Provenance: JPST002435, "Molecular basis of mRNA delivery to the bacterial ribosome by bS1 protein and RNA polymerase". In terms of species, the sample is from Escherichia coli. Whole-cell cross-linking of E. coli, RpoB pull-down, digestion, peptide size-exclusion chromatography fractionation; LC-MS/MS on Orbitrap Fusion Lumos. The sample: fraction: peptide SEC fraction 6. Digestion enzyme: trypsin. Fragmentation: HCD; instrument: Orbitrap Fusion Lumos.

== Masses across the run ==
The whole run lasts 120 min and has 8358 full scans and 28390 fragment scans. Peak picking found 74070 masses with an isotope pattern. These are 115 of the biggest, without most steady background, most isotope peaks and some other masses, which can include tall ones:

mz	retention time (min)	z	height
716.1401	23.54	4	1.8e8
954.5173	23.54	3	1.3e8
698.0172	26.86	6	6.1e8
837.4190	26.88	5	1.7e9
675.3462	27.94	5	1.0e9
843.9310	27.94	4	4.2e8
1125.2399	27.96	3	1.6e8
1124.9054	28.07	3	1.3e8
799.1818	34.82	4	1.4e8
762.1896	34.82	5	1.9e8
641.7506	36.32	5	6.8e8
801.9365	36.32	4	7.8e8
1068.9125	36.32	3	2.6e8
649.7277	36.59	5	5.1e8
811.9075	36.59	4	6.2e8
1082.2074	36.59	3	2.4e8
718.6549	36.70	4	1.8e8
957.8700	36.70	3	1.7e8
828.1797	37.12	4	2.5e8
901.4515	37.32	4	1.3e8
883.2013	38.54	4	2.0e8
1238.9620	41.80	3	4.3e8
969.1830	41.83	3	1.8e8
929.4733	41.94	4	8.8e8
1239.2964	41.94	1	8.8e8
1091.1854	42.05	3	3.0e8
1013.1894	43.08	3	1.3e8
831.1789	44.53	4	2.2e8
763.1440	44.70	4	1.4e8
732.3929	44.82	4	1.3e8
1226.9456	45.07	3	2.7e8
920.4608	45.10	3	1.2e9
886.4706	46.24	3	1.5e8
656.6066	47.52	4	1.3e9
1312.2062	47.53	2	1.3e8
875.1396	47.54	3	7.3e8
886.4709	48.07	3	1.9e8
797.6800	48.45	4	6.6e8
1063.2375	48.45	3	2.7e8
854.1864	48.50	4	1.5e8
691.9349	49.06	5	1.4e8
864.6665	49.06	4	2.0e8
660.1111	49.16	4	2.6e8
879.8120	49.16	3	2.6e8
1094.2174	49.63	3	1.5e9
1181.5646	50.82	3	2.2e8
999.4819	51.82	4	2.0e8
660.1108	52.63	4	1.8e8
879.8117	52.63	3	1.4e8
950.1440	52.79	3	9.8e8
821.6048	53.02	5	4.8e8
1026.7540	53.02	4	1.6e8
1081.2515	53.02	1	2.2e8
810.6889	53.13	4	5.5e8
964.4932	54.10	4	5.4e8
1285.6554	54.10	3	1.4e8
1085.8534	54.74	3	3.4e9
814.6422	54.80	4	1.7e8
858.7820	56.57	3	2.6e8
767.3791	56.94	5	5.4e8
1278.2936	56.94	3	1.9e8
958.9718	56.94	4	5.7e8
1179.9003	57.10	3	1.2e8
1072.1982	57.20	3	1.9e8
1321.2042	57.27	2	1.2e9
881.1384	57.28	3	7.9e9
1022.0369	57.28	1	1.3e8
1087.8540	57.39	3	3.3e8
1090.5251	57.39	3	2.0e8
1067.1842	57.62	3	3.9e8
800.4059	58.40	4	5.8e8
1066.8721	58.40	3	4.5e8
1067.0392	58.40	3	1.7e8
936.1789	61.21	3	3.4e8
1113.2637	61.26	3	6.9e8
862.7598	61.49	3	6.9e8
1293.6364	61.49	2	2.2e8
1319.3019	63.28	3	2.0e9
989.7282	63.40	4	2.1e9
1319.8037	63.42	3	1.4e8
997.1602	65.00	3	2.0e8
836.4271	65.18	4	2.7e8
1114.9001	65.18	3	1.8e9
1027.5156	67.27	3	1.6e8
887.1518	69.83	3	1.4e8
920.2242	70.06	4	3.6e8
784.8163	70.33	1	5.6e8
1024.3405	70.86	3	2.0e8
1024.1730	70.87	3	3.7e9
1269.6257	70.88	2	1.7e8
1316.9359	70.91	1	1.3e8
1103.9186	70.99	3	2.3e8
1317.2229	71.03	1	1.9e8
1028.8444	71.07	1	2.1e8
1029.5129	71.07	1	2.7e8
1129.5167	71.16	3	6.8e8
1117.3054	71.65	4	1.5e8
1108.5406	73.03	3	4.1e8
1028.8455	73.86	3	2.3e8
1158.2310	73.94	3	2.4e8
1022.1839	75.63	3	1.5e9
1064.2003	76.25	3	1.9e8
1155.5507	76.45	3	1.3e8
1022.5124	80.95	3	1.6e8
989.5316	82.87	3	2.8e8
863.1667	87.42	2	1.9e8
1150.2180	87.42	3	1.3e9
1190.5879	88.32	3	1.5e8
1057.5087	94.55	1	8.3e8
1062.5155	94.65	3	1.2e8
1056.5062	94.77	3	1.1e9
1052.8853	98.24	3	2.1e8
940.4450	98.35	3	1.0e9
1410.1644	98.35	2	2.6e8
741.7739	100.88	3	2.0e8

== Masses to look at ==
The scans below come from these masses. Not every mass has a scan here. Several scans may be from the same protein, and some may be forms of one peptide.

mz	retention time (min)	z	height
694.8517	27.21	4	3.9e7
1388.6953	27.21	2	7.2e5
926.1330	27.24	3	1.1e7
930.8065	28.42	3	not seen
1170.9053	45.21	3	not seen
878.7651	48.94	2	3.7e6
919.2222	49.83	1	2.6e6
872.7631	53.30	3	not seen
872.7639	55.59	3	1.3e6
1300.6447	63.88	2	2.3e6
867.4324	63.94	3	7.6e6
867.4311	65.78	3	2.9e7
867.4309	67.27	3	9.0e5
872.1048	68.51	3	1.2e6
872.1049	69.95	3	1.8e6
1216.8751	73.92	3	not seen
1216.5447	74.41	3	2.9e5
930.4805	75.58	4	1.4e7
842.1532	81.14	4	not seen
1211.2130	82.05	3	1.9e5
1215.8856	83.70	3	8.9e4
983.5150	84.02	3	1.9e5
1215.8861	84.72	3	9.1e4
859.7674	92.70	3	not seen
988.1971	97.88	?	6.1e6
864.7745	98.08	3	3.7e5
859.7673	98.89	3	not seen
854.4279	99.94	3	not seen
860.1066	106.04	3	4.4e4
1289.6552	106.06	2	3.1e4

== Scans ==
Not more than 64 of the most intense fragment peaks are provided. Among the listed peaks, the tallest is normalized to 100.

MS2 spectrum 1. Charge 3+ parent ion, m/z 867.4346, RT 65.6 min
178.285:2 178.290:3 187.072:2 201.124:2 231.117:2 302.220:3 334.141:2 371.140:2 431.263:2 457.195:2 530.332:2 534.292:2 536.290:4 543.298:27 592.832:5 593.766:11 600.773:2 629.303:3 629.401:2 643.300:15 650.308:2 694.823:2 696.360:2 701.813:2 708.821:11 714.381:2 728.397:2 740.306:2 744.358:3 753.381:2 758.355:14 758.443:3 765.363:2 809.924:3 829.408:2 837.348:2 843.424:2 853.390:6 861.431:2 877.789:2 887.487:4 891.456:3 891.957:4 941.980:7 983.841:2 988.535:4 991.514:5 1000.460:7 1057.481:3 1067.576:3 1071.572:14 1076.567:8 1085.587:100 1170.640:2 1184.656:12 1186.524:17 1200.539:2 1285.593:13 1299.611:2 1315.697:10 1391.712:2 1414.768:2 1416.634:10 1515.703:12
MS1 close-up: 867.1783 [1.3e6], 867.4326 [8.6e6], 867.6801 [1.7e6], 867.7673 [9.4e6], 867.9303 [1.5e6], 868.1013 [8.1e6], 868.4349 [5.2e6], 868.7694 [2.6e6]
Ions assigned: y3 (431.26), y4 (530.33), y5 (629.40), y6 (758.44), y7 (887.49), y8 (988.54), y9 (1085.59), y9^2 (543.30), y10 (1184.66), y10^2 (592.83), y11 (1315.70), y12 (1414.77), b6 (740.31), b7 (853.39), b8 (1000.46), b9 (1057.48), b10 (1186.52), b10^2 (593.77), b11 (1285.59), b11^2 (643.30), b12 (1416.63), b12^2 (708.82), b13 (1515.70), b13^2 (758.36), y9-18 (1067.58), y9-18^2 (534.29), parent-18^3 (861.43), internal GE (187.07), internal VM (231.12), internal FGE (334.14), internal PTEE (457.20)
First choice: LHNMEDLFGEVMVPTEEVVE(+14.02)IR 50% or LHNMEDLFGEVMVPTEEVVEIR(+14.02) 40%

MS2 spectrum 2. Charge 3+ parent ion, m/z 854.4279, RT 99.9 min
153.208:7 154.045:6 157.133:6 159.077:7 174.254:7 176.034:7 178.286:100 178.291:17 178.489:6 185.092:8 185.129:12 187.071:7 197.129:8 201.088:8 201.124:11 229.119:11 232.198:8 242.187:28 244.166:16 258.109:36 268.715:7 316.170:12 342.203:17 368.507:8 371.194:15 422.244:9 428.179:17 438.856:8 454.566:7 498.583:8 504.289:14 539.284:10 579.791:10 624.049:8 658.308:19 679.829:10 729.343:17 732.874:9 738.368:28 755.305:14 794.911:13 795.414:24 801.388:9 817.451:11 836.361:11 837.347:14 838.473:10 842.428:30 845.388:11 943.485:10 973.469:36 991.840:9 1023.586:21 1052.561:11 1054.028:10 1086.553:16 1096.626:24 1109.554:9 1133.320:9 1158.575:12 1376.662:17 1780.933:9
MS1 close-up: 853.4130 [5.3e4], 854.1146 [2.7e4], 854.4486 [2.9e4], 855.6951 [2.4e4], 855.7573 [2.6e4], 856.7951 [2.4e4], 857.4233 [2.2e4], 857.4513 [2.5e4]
Ions assigned: y6 (658.31), y7 (729.34), y8 (842.43), y9 (973.47), y10 (1086.55), b2 (229.12), b3 (342.20), b13 (1376.66), b11-18 (1158.58), a2 (201.12), internal MIA (316.17)
First choice: LDIATGETVEFAEVLMIAN(-17.03)GEEVK 35%

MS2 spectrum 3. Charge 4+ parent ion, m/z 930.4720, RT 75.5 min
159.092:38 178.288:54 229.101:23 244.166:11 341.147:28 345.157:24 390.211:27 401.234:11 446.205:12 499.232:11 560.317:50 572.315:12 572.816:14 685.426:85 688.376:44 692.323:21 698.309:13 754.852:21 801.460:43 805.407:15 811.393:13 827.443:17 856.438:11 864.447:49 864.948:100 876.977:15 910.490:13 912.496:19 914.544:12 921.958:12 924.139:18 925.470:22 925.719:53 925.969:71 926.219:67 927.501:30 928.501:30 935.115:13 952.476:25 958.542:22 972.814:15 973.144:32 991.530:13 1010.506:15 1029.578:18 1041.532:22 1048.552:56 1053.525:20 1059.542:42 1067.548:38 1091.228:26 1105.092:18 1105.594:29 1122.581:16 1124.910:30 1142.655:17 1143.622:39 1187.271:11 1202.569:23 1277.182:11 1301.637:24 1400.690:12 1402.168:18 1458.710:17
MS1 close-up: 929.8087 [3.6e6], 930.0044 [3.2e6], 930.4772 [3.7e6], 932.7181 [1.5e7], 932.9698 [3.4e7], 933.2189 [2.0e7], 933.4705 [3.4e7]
Ions assigned: y3 (390.21), y5 (560.32), y6 (688.38), y7 (801.46), y7^2 (401.23), y8 (914.54), y10 (1142.66), y14^2 (827.44), y15^2 (876.98), y16^2 (927.50), y17^2 (991.53), y18^2 (1048.55), y19^2 (1105.09), y27^3 (1067.55), y28^3 (1091.23), y29^3 (1124.91), b3 (345.16), b4 (446.21), b12^2 (698.31), b13^2 (754.85), b14^2 (811.39), b24^2 (1402.17), b24^3 (935.12), b25^2 (1458.71), b25^3 (972.81), b26^3 (1010.51), b5-18 (499.23), parent-18^4 (925.47), parent-17^4 (925.72), W immonium (159.09), parent-17^4 13C (925.97), parent-17^4 13C2 (926.22), b25^3 13C (973.14), y19^2 13C (1105.59)
First choice: TGWTAFDEEKTELINQTVTC(+57.02)HIDLILQGLSQR via the M+2 peak 98%

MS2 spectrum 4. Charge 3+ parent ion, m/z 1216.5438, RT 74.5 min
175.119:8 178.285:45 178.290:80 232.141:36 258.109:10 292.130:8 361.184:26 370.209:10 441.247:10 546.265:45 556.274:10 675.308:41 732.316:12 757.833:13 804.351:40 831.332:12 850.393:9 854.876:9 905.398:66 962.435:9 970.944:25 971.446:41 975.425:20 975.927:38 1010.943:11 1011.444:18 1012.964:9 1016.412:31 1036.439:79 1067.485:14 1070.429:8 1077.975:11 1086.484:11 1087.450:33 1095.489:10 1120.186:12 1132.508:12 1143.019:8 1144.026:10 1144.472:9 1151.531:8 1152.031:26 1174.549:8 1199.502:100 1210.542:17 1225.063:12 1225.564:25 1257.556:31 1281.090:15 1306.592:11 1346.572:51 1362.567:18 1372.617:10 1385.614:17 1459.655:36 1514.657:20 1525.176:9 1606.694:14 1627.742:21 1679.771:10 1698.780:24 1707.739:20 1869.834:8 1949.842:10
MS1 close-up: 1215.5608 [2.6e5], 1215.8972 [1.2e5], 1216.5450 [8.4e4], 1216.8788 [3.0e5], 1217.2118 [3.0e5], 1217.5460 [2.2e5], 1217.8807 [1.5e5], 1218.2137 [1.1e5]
Ions assigned: y1 (175.12), y2 (232.14), y3 (361.18), y5 (546.27), y6 (675.31), y7 (804.35), y8 (905.40), y9 (1036.44), y10 (1199.50), y11 (1346.57), y12 (1459.66), y13 (1606.69), y14 (1707.74), y17 (1949.84), y17^2 (975.43), y18^2 (1010.94), y19^2 (1067.49), y23^2 (1281.09), b4 (370.21), b5 (441.25), b6 (556.27), b8 (831.33), b10 (1016.41), b11 (1087.45), b12 (1144.47), b13 (1257.56), b14 (1385.61), b15 (1514.66), b16 (1627.74), b17 (1698.78), b19 (1869.83), b11-17 (1070.43), parent-18^3 (1210.54), internal QE (258.11), y17^2 13C (975.93), y18^2 13C (1011.44)
First choice: AALNADC(+57.02)DGQAGLQELAGNATM(+15.99)LFYMTEEGQEGR 99%

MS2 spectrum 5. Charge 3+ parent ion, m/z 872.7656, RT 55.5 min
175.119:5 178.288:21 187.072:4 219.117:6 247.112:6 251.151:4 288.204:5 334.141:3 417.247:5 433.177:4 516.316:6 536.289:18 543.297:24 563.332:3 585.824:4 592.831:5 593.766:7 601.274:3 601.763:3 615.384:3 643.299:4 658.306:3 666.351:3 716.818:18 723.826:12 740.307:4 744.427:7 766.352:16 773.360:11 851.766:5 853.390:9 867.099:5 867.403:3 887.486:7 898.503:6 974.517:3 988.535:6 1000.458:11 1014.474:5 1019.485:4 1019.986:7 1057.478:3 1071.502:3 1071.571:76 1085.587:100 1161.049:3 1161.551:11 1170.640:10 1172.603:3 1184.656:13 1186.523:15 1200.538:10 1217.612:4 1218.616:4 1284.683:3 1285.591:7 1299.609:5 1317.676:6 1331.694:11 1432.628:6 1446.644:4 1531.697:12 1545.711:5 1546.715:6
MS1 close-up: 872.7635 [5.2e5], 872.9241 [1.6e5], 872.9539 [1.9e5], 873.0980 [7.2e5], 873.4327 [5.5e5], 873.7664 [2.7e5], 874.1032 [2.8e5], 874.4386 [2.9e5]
Ions assigned: y1 (175.12), y2 (288.20), y3 (417.25), y4 (516.32), y5 (615.38), y6 (744.43), y7 (887.49), y8 (988.54), y9 (1085.59), y9^2 (543.30), y10 (1184.66), y10^2 (592.83), y11 (1331.69), y11^2 (666.35), b2 (251.15), b6 (740.31), b7 (853.39), b8 (1000.46), b9 (1057.48), b10 (1186.52), b10^2 (593.77), b11 (1285.59), b11^2 (643.30), b12 (1432.63), b12^2 (716.82), b13 (1531.70), b13^2 (766.35), internal GE (187.07), internal VM(+15.99)-28 (219.12), internal VM(+15.99) (247.11), internal FGE (334.14), internal GEVM(+15.99) (433.18)
First choice: LHNMEDLFGEVM(+15.99)VPTE(+14.02)EVVEIR 85%

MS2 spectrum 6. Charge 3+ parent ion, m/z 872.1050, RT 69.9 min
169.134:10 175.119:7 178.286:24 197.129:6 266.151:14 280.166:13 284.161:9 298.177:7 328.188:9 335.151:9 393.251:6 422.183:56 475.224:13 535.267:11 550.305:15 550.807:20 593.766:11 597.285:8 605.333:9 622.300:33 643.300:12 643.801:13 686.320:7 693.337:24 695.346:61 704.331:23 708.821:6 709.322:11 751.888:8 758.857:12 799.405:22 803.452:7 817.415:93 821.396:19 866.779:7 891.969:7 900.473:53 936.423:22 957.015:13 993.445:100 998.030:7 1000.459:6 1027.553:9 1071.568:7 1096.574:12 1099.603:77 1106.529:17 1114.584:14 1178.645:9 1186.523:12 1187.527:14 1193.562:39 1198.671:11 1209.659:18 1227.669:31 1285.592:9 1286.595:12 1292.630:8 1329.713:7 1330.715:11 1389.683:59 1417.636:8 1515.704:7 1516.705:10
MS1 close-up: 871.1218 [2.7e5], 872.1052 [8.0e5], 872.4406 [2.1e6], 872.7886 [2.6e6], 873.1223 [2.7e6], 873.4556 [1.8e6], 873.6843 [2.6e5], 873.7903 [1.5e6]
Ions assigned: y1 (175.12), y9 (1099.60), y9^2 (550.31), y10 (1198.67), y11 (1329.71), b8 (1000.46), b10 (1186.52), b10^2 (593.77), b11 (1285.59), b11^2 (643.30), b12^2 (708.82), b13 (1515.70), internal VPT-18 (280.17), internal VPT (298.18), internal EVV (328.19), y9^2 13C (550.81), b11^2 13C (643.80), b10 13C (1187.53), b11 13C (1286.60), y11 13C (1330.72), b13 13C (1516.71)
First choice: LHNMEDLFGEVMVPTE(+14.02)EVVE(+14.02)IR 15% or LHNMEDLFGEVMVPTEE(+14.02)VVE(+14.02)IR 15% or LHNMEDLFGEVMVPTE(+14.02)E(+14.02)VVEIR 10%

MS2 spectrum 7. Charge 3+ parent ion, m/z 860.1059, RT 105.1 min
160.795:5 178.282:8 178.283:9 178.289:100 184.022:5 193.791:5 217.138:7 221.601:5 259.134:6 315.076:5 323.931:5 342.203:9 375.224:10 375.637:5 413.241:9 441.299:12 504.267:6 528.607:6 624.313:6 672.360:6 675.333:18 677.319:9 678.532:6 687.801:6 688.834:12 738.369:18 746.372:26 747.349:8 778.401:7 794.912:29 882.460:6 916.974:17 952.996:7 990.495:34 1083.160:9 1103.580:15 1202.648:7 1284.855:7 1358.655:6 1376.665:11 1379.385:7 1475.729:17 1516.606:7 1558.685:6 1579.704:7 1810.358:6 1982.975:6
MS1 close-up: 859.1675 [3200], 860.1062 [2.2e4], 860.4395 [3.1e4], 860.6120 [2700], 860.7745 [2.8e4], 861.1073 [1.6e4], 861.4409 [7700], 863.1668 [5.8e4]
Ions assigned: y3 (375.22), y4 (504.27), y6 (675.33), y7 (746.37), y9 (990.50), y10 (1103.58), y11 (1202.65), b3 (342.20), b4 (413.24), b13 (1376.67), b14 (1475.73), b9-18 (882.46), b13-18 (1358.66)
First choice: LDIATGETVEFAEVLMIANGEEVK 90%

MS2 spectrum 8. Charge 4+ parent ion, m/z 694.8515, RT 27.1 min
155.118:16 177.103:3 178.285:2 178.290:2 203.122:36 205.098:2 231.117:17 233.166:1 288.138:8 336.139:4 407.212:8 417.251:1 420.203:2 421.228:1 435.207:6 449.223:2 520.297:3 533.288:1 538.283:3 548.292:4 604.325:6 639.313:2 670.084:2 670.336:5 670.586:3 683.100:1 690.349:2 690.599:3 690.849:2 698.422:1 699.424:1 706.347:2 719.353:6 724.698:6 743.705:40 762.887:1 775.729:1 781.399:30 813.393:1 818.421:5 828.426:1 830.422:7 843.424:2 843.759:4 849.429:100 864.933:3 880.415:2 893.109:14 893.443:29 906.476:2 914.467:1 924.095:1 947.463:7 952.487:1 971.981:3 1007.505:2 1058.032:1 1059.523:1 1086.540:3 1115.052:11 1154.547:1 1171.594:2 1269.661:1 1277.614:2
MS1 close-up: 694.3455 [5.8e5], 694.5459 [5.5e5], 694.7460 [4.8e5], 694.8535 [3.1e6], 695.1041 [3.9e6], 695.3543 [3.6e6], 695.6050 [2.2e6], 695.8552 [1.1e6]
Ions assigned: y3 (420.20), y4 (533.29), y5 (604.33), y6 (719.35), y7 (818.42), y8 (947.46), y9^2 (538.28), y11 (1277.61), y11^2 (639.31), y15^2 (828.43), y16^2 (906.48), y18^2 (1007.51), y19^2 (1058.03), y20^2 (1086.54), y20^3 (724.70), y21^2 (1115.05), y21^3 (743.71), y22^2 (1171.59), y22^3 (781.40), y23^3 (830.42), y24^3 (849.43), y25^3 (893.11), y25^4 (670.08), b2 (231.12), b3 (288.14), b4 (435.21), b5 (548.29), a2 (203.12), a4 (407.21), a5 (520.30), parent-18^4 (690.35), parent-17^4 (690.60), internal GF-28 (177.10), internal GF (205.10), internal MGF (336.14), internal MGFI (449.22), y25^4 13C (670.34), y25^4 13C2 (670.59), parent-17^4 13C (690.85), y25^3 13C (893.44)
First choice: VMGFIGGTSDRPAPISDKEVDAIMNR 99%

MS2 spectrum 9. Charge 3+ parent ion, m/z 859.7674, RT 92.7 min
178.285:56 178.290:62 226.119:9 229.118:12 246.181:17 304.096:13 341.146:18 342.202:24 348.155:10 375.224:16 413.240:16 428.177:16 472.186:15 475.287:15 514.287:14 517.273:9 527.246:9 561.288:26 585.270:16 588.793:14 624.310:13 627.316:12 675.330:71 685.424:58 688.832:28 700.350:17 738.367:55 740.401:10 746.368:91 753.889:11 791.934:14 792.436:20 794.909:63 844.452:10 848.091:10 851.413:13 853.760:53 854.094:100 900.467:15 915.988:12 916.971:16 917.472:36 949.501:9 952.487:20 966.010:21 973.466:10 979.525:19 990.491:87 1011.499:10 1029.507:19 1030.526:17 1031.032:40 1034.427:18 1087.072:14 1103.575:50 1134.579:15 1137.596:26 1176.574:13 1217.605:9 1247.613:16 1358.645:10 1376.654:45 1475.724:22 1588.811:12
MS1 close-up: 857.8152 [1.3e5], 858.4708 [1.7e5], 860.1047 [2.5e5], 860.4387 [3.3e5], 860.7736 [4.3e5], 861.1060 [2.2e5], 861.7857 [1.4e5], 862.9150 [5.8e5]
Ions assigned: none made
First choice: unidentified

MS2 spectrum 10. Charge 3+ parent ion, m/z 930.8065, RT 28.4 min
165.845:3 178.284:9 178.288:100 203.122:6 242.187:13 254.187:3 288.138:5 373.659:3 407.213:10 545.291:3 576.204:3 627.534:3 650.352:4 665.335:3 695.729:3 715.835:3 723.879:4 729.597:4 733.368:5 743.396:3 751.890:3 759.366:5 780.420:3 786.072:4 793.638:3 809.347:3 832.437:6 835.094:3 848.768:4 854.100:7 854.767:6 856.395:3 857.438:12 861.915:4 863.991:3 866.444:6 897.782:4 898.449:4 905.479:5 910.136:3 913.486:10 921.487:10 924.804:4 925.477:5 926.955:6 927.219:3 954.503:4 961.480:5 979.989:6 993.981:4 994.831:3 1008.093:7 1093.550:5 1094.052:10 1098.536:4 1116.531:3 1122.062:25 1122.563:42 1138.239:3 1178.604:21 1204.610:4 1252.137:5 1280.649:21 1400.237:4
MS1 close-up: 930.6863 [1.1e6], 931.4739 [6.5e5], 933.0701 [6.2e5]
Ions assigned: y6 (733.37), y7 (832.44), y8 (961.48), y9^2 (545.29), y10 (1204.61), y16^2 (913.49), y20^2 (1093.55), y21^2 (1122.06), y22^2 (1178.60), y23^2 (1252.14), y23^3 (835.09), y24^2 (1280.65), y24^3 (854.10), y25^3 (897.78), b3 (288.14), b19^2 (979.99), b21^2 (1094.05), a2 (203.12), parent-18^3 (924.80), y21^2 13C (1122.56)
First choice: VMGFIGGTSDRPAPISDKEVD(+14.02)AIMNR 40%

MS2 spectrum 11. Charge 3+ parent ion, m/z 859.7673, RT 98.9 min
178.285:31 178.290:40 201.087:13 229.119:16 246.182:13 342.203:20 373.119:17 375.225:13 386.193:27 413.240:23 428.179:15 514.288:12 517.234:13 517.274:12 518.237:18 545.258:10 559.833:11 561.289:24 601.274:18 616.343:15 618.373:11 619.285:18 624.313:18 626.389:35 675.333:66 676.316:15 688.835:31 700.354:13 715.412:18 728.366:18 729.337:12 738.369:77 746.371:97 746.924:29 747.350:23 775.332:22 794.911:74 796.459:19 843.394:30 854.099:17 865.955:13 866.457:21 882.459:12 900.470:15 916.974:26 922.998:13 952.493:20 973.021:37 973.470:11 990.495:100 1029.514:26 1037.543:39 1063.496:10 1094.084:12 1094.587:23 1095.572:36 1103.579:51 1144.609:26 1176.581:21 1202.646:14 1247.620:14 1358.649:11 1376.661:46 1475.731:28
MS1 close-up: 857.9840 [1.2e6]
Ions assigned: none made
First choice: unidentified

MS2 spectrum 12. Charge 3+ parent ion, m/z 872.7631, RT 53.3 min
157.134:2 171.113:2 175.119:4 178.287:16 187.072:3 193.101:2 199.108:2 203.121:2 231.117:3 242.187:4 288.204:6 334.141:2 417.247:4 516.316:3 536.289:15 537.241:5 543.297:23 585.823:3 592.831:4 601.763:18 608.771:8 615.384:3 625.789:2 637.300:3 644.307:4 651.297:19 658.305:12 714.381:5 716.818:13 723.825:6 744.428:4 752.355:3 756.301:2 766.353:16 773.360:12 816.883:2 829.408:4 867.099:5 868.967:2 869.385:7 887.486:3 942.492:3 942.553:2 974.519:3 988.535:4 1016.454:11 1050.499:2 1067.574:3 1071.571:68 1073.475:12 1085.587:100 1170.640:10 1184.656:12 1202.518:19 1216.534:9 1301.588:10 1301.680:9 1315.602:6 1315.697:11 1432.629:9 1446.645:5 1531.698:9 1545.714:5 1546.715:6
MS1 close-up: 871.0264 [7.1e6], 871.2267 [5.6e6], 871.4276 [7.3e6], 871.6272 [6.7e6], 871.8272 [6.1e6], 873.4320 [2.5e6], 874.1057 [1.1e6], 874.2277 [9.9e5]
The same precursor as scan 5, but 2 min earlier. A modification may sit on another residue here, which would move the fragments between the two sites. Shared peaks include scan 5's y5, y6, y7, y8, y9, y9^2, y10 and y10^2.
Ions assigned: y1 (175.12), y2 (288.20), y3 (417.25), y4 (516.32), y5 (615.38), y6 (744.43), y7 (887.49), y8 (988.54), y9 (1085.59), y9^2 (543.30), y10 (1184.66), y10^2 (592.83), y11 (1315.70), b6 (756.30), b7 (869.39), b8 (1016.45), b9 (1073.48), b9^2 (537.24), b10 (1202.52), b10^2 (601.76), b11 (1301.59), b11^2 (651.30), b12 (1432.63), b12^2 (716.82), b13 (1531.70), b13^2 (766.35), y9-18 (1067.57), internal PT-28 (171.11), internal GE (187.07), internal PT (199.11), internal VM-28 (203.12), internal VM (231.12), internal FGE (334.14)
First choice: LHNM(+15.99)EDLFGEVMVPTE(+14.02)EVVEIR 85%

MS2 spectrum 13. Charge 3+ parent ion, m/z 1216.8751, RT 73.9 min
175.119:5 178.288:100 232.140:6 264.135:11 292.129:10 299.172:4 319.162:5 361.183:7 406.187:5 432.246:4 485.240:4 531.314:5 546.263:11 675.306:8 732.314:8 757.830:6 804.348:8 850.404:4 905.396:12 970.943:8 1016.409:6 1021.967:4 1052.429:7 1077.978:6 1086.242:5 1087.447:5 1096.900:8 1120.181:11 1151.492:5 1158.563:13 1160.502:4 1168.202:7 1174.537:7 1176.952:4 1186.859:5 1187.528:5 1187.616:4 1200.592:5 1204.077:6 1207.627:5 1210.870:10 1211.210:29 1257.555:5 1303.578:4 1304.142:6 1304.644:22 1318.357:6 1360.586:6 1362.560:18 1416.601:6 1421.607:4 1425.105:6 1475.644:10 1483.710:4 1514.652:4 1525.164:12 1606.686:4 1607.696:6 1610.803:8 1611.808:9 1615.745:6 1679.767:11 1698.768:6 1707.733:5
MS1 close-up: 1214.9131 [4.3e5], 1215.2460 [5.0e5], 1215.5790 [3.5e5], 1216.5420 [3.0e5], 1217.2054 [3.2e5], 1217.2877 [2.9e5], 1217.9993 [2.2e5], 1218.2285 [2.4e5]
Ions assigned: y1 (175.12), y2 (232.14), y3 (361.18), y5 (546.26), y6 (675.31), y7 (804.35), y8 (905.40), y9 (1052.43), y11 (1362.56), y12 (1475.64), y13 (1606.69), y14 (1707.73), b10 (1016.41), b11 (1087.45), b13 (1257.56), b15 (1514.65), b17 (1698.77), y10-64 (1151.49), y21-17^2 (1187.53), parent-17^3 (1210.87), internal ALN (299.17), parent-17^3 13C (1211.21), y13 13C (1607.70)
First choice: AALNADC(+57.02)DGQAGLQELAGNATMLFYM(+15.99)TEEGQEGR via the M+1 peak 80% or AALNADC(+57.02)DGQAGLQELAGN(+0.98)ATMLFYM(+15.99)TEEGQEGR 10%

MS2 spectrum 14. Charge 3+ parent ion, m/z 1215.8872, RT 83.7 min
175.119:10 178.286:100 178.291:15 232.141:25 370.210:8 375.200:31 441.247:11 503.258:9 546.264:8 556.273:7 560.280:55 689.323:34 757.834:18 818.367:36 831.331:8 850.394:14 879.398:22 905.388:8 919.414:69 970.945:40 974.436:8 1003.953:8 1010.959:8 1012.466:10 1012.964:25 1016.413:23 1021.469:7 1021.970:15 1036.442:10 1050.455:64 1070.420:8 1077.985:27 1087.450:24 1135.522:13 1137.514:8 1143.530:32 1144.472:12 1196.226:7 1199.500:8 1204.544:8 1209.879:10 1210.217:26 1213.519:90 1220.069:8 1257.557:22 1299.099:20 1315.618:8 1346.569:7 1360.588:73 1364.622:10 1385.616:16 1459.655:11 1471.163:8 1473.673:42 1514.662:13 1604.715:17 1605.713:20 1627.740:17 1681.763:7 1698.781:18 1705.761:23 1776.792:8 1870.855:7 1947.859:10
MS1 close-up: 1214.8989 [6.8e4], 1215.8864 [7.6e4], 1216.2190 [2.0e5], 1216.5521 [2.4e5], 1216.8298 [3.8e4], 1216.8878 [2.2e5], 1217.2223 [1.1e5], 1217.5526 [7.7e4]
Compared with scan 4, this peptide measures about 1.97 Da lighter. The peaks in common include scan 4's b12, b13, b14, b15, b16, b17, y1 and y2. Moved by the same mass, divided by the ion's charge: scan 4's y13 to 1604.72, y14 to 1705.76, y17 to 1947.86, y17^2 to 974.44.
Ions assigned: y1 (175.12), y2 (232.14), y3 (375.20), y4 (503.26), y5 (560.28), y6 (689.32), y7 (818.37), y8 (919.41), y9 (1050.46), y10 (1213.52), y11 (1360.59), y12 (1473.67), y13 (1604.72), y14 (1705.76), y15 (1776.79), y17 (1947.86), y17^2 (974.44), y24^2 (1315.62), b4 (370.21), b5 (441.25), b6 (556.27), b8 (831.33), b10 (1016.41), b11 (1087.45), b12 (1144.47), b13 (1257.56), b14 (1385.62), b15 (1514.66), b16 (1627.74), b17 (1698.78), b11-17 (1070.42), b17-17 (1681.76), parent-18^3 (1209.88), parent-17^3 (1210.22), y13 13C (1605.71)
First choice: AALNADC(+57.02)DGQAGLQELAGNATMLFYMTEEGQE(+14.02)GR 90%

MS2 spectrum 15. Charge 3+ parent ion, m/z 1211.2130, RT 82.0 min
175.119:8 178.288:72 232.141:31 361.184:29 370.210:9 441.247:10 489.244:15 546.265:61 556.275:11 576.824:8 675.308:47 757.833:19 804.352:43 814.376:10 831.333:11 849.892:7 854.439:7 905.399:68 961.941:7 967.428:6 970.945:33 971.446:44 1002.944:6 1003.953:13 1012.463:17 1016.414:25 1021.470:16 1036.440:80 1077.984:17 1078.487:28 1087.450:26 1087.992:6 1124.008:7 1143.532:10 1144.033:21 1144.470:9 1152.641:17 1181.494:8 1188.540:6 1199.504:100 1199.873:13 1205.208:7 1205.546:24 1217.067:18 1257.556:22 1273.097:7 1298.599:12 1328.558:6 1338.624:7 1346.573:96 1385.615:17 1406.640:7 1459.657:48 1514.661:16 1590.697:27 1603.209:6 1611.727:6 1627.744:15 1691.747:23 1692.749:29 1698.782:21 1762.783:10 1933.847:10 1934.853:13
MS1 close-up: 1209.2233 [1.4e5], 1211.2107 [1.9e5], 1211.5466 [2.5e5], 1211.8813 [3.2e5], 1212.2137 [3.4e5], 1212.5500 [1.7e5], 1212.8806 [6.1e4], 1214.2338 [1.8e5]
Relative to scan 14, the neutral mass is about 14.02 Da lighter. Shared peaks include scan 14's b12, b13, b14, b15, b16, b17, y1 and y2. Shifted by that mass: that scan's y3 to 361.18, y4 to 489.24, y5 to 546.27, y6 to 675.31, y7 to 804.35.
Ions assigned: y1 (175.12), y2 (232.14), y3 (361.18), y4 (489.24), y5 (546.27), y6 (675.31), y7 (804.35), y8 (905.40), y9 (1036.44), y10 (1199.50), y11 (1346.57), y12 (1459.66), y13 (1590.70), y14 (1691.75), y15 (1762.78), y17 (1933.85), y17^2 (967.43), y18^2 (1002.94), y20^2 (1124.01), y23^2 (1273.10), b4 (370.21), b5 (441.25), b6 (556.28), b8 (831.33), b10 (1016.41), b11 (1087.45), b12 (1144.47), b13 (1257.56), b14 (1385.62), b15 (1514.66), b16 (1627.74), b17 (1698.78), y10-18 (1181.49), y11-18 (1328.56), parent-18^3 (1205.21), parent-17^3 (1205.55), y14 13C (1692.75), y17 13C (1934.85)
First choice: AALNADC(+57.02)DGQAGLQELAGNATMLFYMTEEGQEGR 99%

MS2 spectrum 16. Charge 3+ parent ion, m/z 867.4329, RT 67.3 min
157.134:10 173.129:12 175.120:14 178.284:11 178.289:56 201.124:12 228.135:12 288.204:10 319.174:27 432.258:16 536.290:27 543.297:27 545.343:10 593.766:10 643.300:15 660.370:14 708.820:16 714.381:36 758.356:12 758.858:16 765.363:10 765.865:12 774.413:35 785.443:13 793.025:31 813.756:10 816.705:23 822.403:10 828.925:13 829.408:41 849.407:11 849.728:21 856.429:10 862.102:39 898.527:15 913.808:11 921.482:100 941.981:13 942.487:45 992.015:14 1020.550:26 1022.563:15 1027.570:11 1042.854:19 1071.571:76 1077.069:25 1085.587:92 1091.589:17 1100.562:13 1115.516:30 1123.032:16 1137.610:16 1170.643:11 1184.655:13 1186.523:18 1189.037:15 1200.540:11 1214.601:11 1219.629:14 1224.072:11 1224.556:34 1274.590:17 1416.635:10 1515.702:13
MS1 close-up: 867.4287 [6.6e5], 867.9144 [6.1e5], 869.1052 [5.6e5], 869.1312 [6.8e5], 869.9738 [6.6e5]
Ions assigned: y1 (175.12), y2 (288.20), y9 (1085.59), y9^2 (543.30), y10 (1184.66), b10 (1186.52), b10^2 (593.77), b11^2 (643.30), b12 (1416.64), b12^2 (708.82), b13 (1515.70), b13^2 (758.36), b13^2 13C (758.86)
First choice: LHNMEDLFGEVMVPTE(+14.02)EVVEIR 15% or LHNMEDLFGEVMVPTEE(+14.02)VVEIR 15% or LHNMEDLFGEVMVPTEEVVE(+14.02)IR 10%

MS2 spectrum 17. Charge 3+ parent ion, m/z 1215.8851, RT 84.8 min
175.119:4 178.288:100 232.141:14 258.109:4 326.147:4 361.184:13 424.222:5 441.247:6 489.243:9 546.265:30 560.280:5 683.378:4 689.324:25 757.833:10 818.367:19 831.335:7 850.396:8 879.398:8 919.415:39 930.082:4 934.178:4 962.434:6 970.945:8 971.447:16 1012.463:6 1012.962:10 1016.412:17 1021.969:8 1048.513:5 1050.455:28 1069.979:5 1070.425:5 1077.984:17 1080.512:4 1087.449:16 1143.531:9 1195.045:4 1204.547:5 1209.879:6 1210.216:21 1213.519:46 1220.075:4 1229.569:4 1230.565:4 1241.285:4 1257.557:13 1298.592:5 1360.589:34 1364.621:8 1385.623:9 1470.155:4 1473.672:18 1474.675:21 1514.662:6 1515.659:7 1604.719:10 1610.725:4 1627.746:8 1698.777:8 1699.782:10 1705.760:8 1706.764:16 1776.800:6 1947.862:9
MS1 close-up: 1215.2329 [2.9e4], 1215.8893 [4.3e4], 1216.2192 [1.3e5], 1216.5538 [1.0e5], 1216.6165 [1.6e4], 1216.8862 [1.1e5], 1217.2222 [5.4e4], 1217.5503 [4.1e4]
Same precursor as scan 14. A modification may sit on another residue here, which would move the fragments between the two sites. Recurring here: that scan's y9, y10, y11, y12, y13, y14, y15 and y17.
Ions assigned: y1 (175.12), y2 (232.14), y3 (361.18), y4 (489.24), y5 (546.27), y6 (689.32), y7 (818.37), y8 (919.42), y9 (1050.46), y10 (1213.52), y11 (1360.59), y12 (1473.67), y13 (1604.72), y14 (1705.76), y15 (1776.80), y17 (1947.86), y21^2 (1195.05), b5 (441.25), b8 (831.34), b10 (1016.41), b11 (1087.45), b13 (1257.56), b14 (1385.62), b15 (1514.66), b16 (1627.75), b17 (1698.78), b5-17 (424.22), b11-17 (1070.43), b16-17 (1610.73), a13 (1229.57), parent-18^3 (1209.88), parent-17^3 (1210.22), internal QE (258.11), a13 13C (1230.57), y12 13C (1474.68), b15 13C (1515.66), b17 13C (1699.78), y14 13C (1706.76)
First choice: AALNADC(+57.02)DGQAGLQELAGNATMLFYMTEE(+14.02)GQEGR 90%

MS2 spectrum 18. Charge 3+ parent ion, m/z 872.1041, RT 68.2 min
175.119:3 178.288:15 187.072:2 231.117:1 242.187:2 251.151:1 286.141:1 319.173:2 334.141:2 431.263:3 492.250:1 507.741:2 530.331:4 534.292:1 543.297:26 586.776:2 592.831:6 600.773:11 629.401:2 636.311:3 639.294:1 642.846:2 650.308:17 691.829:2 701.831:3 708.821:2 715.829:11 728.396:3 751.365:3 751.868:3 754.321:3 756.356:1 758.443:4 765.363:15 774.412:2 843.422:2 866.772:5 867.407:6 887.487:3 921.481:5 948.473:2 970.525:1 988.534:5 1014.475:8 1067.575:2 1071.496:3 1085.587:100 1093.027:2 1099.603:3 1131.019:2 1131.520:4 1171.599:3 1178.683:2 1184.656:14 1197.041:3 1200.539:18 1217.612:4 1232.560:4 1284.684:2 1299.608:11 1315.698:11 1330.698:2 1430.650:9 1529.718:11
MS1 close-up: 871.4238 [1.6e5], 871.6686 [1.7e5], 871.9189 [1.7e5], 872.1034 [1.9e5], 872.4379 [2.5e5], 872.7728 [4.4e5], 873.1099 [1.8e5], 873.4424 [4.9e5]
Relative to scan 12, the neutral mass is about 1.98 Da lighter. Shared peaks include that scan's y1, y7, y8, y9, y9^2, y10, y10^2 and y11. Shifted by that mass: that scan's b6 to 754.32, b7 to 867.41, b8 to 1014.48, b9 to 1071.50, b10 to 1200.54.
Ions assigned: y1 (175.12), y3 (431.26), y4 (530.33), y5 (629.40), y6 (758.44), y7 (887.49), y8 (988.53), y9 (1085.59), y9^2 (543.30), y10 (1184.66), y10^2 (592.83), y11 (1315.70), b2 (251.15), b5 (639.29), b6 (754.32), b7 (867.41), b8 (1014.48), b8^2 (507.74), b9 (1071.50), b10 (1200.54), b10^2 (600.77), b11 (1299.61), b11^2 (650.31), b12 (1430.65), b12^2 (715.83), b13 (1529.72), b13^2 (765.36), y8-18 (970.53), y9-18 (1067.58), y9-18^2 (534.29), b13-18^2 (756.36), internal GE (187.07), internal VM (231.12), internal GEV (286.14), internal FGE (334.14)
First choice: LHNME(+14.02)DLFGEVMVPTEEVVE(+14.02)IR 80%

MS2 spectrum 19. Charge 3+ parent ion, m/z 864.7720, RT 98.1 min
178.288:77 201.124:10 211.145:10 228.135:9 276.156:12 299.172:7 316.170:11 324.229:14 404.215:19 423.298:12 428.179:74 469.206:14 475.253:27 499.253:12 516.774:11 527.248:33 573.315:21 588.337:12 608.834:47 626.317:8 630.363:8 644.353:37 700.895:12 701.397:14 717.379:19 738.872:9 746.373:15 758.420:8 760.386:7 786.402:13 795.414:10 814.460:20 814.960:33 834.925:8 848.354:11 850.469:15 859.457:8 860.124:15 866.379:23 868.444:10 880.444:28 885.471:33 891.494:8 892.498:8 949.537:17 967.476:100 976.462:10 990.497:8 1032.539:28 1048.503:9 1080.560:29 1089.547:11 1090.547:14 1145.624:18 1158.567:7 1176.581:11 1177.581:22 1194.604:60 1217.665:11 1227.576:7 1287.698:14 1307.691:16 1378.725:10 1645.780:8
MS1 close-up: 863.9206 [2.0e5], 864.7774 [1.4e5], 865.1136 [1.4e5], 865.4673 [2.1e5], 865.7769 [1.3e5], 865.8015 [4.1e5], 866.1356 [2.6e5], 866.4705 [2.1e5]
Ions assigned: none made
First choice: unassigned

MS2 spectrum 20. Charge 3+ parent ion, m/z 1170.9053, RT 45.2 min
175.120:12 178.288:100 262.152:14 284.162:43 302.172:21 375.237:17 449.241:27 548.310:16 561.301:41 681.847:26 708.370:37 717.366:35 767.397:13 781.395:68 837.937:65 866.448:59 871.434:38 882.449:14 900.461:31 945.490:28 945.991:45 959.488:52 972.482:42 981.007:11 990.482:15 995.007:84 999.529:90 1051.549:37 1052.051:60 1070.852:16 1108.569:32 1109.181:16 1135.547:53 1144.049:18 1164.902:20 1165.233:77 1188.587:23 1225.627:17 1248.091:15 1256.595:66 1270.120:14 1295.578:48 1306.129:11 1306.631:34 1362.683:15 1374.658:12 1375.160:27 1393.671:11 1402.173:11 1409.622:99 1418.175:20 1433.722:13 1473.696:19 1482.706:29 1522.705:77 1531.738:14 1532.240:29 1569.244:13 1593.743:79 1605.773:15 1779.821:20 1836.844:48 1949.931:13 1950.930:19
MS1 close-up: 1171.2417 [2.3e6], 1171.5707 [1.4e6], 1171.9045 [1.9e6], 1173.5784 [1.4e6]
Ions assigned: y1 (175.12), y2 (262.15), y3 (375.24), y5 (561.30), y6 (708.37), y7 (871.43), y8 (972.48), y9 (1135.55), y10 (1295.58), y11 (1409.62), y12 (1522.71), y13 (1593.74), y14 (1779.82), y15 (1836.84), y16 (1949.93), y21^2 (1256.60), y22^2 (1306.13), y23^2 (1374.66), y24^2 (1418.18), y26^2 (1531.74), b3 (302.17), b4 (449.24), b5 (548.31), b8 (900.46), b9 (999.53), b11 (1225.63), b12 (1362.68), b12^2 (681.85), b13 (1433.72), b13^2 (717.37), b14^2 (781.40), b15^2 (837.94), b16^2 (866.45), b17^2 (959.49), b18^2 (995.01), b19^2 (1051.55), b20^2 (1108.57), b21^2 (1188.59), b22^2 (1270.12), b24^2 (1402.17), y21-17^2 (1248.09), y25-17^2 (1473.70), b3-18 (284.16), b8-18 (882.45), b24-17^2 (1393.67), parent-18^3 (1164.90), parent-17^3 (1165.23), b19^2 13C (1052.05), y22^2 13C (1306.63), y23^2 13C (1375.16), y26^2 13C (1532.24), y16 13C (1950.93)
First choice: STIFVQSHVPEHAQLGWALNC(+57.02)YTYFGELSR 99%

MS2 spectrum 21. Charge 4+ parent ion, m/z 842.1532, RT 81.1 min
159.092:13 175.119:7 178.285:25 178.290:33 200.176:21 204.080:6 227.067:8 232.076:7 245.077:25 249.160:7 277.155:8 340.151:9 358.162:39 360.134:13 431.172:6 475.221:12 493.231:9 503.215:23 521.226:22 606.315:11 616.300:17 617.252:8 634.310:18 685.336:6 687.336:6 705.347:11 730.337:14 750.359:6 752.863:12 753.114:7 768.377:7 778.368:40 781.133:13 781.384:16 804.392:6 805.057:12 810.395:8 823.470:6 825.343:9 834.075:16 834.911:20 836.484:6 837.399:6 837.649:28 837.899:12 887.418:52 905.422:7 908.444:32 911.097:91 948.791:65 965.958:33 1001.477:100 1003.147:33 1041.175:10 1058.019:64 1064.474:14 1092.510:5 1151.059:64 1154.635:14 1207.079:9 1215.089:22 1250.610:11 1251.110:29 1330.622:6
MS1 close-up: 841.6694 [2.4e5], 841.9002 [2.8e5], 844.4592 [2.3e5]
Ions assigned: y1 (175.12), y11^2 (685.34), y13^2 (778.37), y14^2 (834.91), y15^2 (908.44), y16^2 (965.96), y17^2 (1001.48), y18^2 (1058.02), y19^2 (1151.06), y20^2 (1215.09), y20^3 (810.40), y21^2 (1250.61), y21^3 (834.08), y22^2 (1330.62), y22^3 (887.42), y23^3 (911.10), y24^3 (948.79), y25^3 (1003.15), b2 (245.08), b3 (358.16), b4 (521.23), b5 (634.31), b6 (705.35), b9 (1064.47), b2-18 (227.07), b3-18 (340.15), b4-18 (503.22), b5-18 (616.30), b6-18 (687.34), a4 (493.23), a5 (606.32), parent-18^4 (837.40), parent-17^4 (837.65), internal AC(+57.02)-28 (204.08), internal AC(+57.02) (232.08), internal LY-28 (249.16), internal LY (277.16), internal C(+57.02)AQ (360.13), internal AC(+57.02)AQ (431.17), W immonium (159.09), parent-17^4 13C (837.90), y21^2 13C (1251.11)
First choice: EDLYLAC(+57.02)AQWIADFIGEQFRPHAEEAER via the M+1 peak 99%

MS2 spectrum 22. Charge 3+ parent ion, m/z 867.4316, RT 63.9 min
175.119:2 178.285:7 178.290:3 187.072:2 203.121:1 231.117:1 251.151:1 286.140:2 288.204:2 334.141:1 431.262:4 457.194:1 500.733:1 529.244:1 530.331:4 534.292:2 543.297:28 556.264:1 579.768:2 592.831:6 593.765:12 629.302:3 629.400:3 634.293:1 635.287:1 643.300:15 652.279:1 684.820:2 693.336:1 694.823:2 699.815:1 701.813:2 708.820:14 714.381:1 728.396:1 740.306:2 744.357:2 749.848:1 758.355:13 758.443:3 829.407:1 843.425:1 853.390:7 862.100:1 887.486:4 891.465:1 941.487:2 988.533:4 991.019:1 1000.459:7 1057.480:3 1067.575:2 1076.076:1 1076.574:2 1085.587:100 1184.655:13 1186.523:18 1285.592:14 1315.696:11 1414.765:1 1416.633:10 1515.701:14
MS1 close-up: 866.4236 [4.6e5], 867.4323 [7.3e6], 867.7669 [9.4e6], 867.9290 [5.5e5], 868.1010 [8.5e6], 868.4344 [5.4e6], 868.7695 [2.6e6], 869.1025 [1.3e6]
Against scan 12, this peptide measures about 15.99 Da lighter. Recurring here: that scan's y2, y7, y8, y9, y9^2, y10, y10^2 and y11. Moved by the same mass, divided by the ion's charge: scan 12's b6 to 740.31, b7 to 853.39, b8 to 1000.46, b9 to 1057.48, b9^2 to 529.24.
Ions assigned: y1 (175.12), y2 (288.20), y3 (431.26), y4 (530.33), y5 (629.40), y6 (758.44), y7 (887.49), y8 (988.53), y9 (1085.59), y9^2 (543.30), y10 (1184.66), y10^2 (592.83), y11 (1315.70), y12 (1414.77), b2 (251.15), b6 (740.31), b7 (853.39), b8 (1000.46), b8^2 (500.73), b9 (1057.48), b9^2 (529.24), b10 (1186.52), b10^2 (593.77), b11 (1285.59), b11^2 (643.30), b12 (1416.63), b12^2 (708.82), b13 (1515.70), b13^2 (758.36), y9-18 (1067.58), y9-18^2 (534.29), b11-18^2 (634.29), b12-18^2 (699.82), b13-17^2 (749.85), internal GE (187.07), internal VM-28 (203.12), internal VM (231.12), internal GEV (286.14), internal FGE (334.14), internal PTEE (457.19), internal PTEEV (556.26)
First choice: LHNMEDLFGEVMVPTEEVVE(+14.02)IR 90%

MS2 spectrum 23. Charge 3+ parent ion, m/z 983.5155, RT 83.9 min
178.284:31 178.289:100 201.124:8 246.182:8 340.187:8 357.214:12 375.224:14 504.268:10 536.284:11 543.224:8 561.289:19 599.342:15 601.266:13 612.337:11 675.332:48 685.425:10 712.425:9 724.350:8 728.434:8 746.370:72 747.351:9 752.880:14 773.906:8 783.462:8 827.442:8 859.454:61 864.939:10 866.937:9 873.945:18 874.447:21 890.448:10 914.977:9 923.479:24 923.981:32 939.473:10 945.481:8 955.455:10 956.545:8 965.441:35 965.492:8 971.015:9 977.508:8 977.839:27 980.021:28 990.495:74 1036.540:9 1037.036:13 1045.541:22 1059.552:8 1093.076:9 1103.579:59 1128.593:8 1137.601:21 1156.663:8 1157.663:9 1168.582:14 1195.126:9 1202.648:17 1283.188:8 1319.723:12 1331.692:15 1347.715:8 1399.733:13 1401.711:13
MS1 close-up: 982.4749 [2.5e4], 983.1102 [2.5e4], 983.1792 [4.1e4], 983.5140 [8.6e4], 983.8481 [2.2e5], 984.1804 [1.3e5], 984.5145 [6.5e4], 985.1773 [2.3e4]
Against scan 7, this peptide measures about 370.23 Da heavier. The peaks in common include scan 7's y3, y4, y6, y7, y9, y10 and y11. Shifted by that mass: scan 7's b3 to 712.43 (b6 here), b4 to 783.46 (b7 here).
Ions assigned: y2 (246.18), y3 (375.22), y4 (504.27), y5 (561.29), y6 (675.33), y7 (746.37), y8 (859.45), y9 (990.50), y10 (1103.58), y11 (1202.65), y12 (1331.69), b5 (599.34), b6 (712.43), b7 (783.46), b13 (1399.73), b14^2 (773.91), b16^2 (873.95), b17^2 (923.48), b18^2 (980.02), b19^2 (1045.54), b21^2 (1137.60), b26^2 (1401.71), y3-18 (357.21), b16-18^2 (864.94), b18-18^2 (971.02), b19-18^2 (1036.54), b19-17^2 (1037.04), b20-18^2 (1093.08), b21-18^2 (1128.59), parent-18^3 (977.51), parent-17^3 (977.84), internal TV (201.12), b16^2 13C (874.45), b17^2 13C (923.98)
First choice: LEKLDIATGETVEFAEVLMIANGEEVK 99%

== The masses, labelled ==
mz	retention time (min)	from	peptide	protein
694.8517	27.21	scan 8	VMGFIGGTSDRPAPISDKEVDAIMNR	nusG
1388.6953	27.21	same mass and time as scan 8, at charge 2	VMGFIGGTSDRPAPISDKEVDAIMNR	nusG
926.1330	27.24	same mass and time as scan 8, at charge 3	VMGFIGGTSDRPAPISDKEVDAIMNR	nusG
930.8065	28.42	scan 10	VMGFIGGTSDRPAPISDKEVD(+14.02)AIMNR (only a guess)	nusG, if the peptide is right
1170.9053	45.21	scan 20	STIFVQSHVPEHAQLGWALNC(+57.02)YTYFGELSR	trpS
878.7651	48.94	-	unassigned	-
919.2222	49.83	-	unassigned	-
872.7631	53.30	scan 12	LHNM(+15.99)EDLFGEVMVPTE(+14.02)EVVEIR	nusG
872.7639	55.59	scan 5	LHNMEDLFGEVM(+15.99)VPTE(+14.02)EVVEIR	nusG
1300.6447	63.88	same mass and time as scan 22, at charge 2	LHNMEDLFGEVMVPTEEVVE(+14.02)IR	nusG
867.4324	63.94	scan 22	LHNMEDLFGEVMVPTEEVVE(+14.02)IR	nusG
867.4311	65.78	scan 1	LHNMEDLFGEVMVPTEEVVE(+14.02)IR (site uncertain)	nusG
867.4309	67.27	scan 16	LHNMEDLFGEVMVPTE(+14.02)EVVEIR (only a guess)	nusG, if the peptide is right
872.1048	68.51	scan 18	LHNME(+14.02)DLFGEVMVPTEEVVE(+14.02)IR (uncertain)	nusG, if the peptide is right
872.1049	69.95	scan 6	LHNMEDLFGEVMVPTE(+14.02)EVVE(+14.02)IR (only a guess)	nusG, if the peptide is right
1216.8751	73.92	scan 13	AALNADC(+57.02)DGQAGLQELAGNATMLFYM(+15.99)TEEGQEGR via the M+1 peak (uncertain)	menB
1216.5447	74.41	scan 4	AALNADC(+57.02)DGQAGLQELAGNATM(+15.99)LFYMTEEGQEGR	menB
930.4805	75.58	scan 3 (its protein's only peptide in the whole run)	TGWTAFDEEKTELINQTVTC(+57.02)HIDLILQGLSQR via the M+2 peak	cecR (rests on one peptide)
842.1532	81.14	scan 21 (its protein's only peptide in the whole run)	EDLYLAC(+57.02)AQWIADFIGEQFRPHAEEAER via the M+1 peak	cecR (rests on one peptide)
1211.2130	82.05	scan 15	AALNADC(+57.02)DGQAGLQELAGNATMLFYMTEEGQEGR	menB
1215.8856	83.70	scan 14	AALNADC(+57.02)DGQAGLQELAGNATMLFYMTEEGQE(+14.02)GR	menB
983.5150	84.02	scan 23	LEKLDIATGETVEFAEVLMIANGEEVK	rplU
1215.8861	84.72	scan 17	AALNADC(+57.02)DGQAGLQELAGNATMLFYMTEE(+14.02)GQEGR	menB
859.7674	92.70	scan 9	unassigned	-
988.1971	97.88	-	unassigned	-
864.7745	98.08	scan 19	unassigned	-
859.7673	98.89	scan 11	unassigned	-
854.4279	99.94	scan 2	LDIATGETVEFAEVLMIAN(-17.03)GEEVK (only a guess)	rplU, if the peptide is right
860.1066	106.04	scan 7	LDIATGETVEFAEVLMIANGEEVK	rplU
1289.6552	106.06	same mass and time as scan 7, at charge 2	LDIATGETVEFAEVLMIANGEEVK	rplU

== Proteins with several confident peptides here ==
- Scans 1, 5, 8, 12 and 22: 2 peptides of Transcription termination/antitermination protein NusG (nusG, P0AFG1). These scans cover residues 32-53 and 89-114 of its 181 residues. Scans 6, 10, 16 and 18 may belong here too.
- Scans 3 and 21: 2 peptides of HTH-type transcriptional dual regulator CecR (cecR, P0ACU0). These scans cover residues 56-83 and 190-221 of its 223 residues.
- Scans 7 and 23: 2 peptides of Large ribosomal subunit protein bL21 (rplU, P0AG49). These scans cover residues 22-48 of its 103 residues. Scan 2 may belong here too.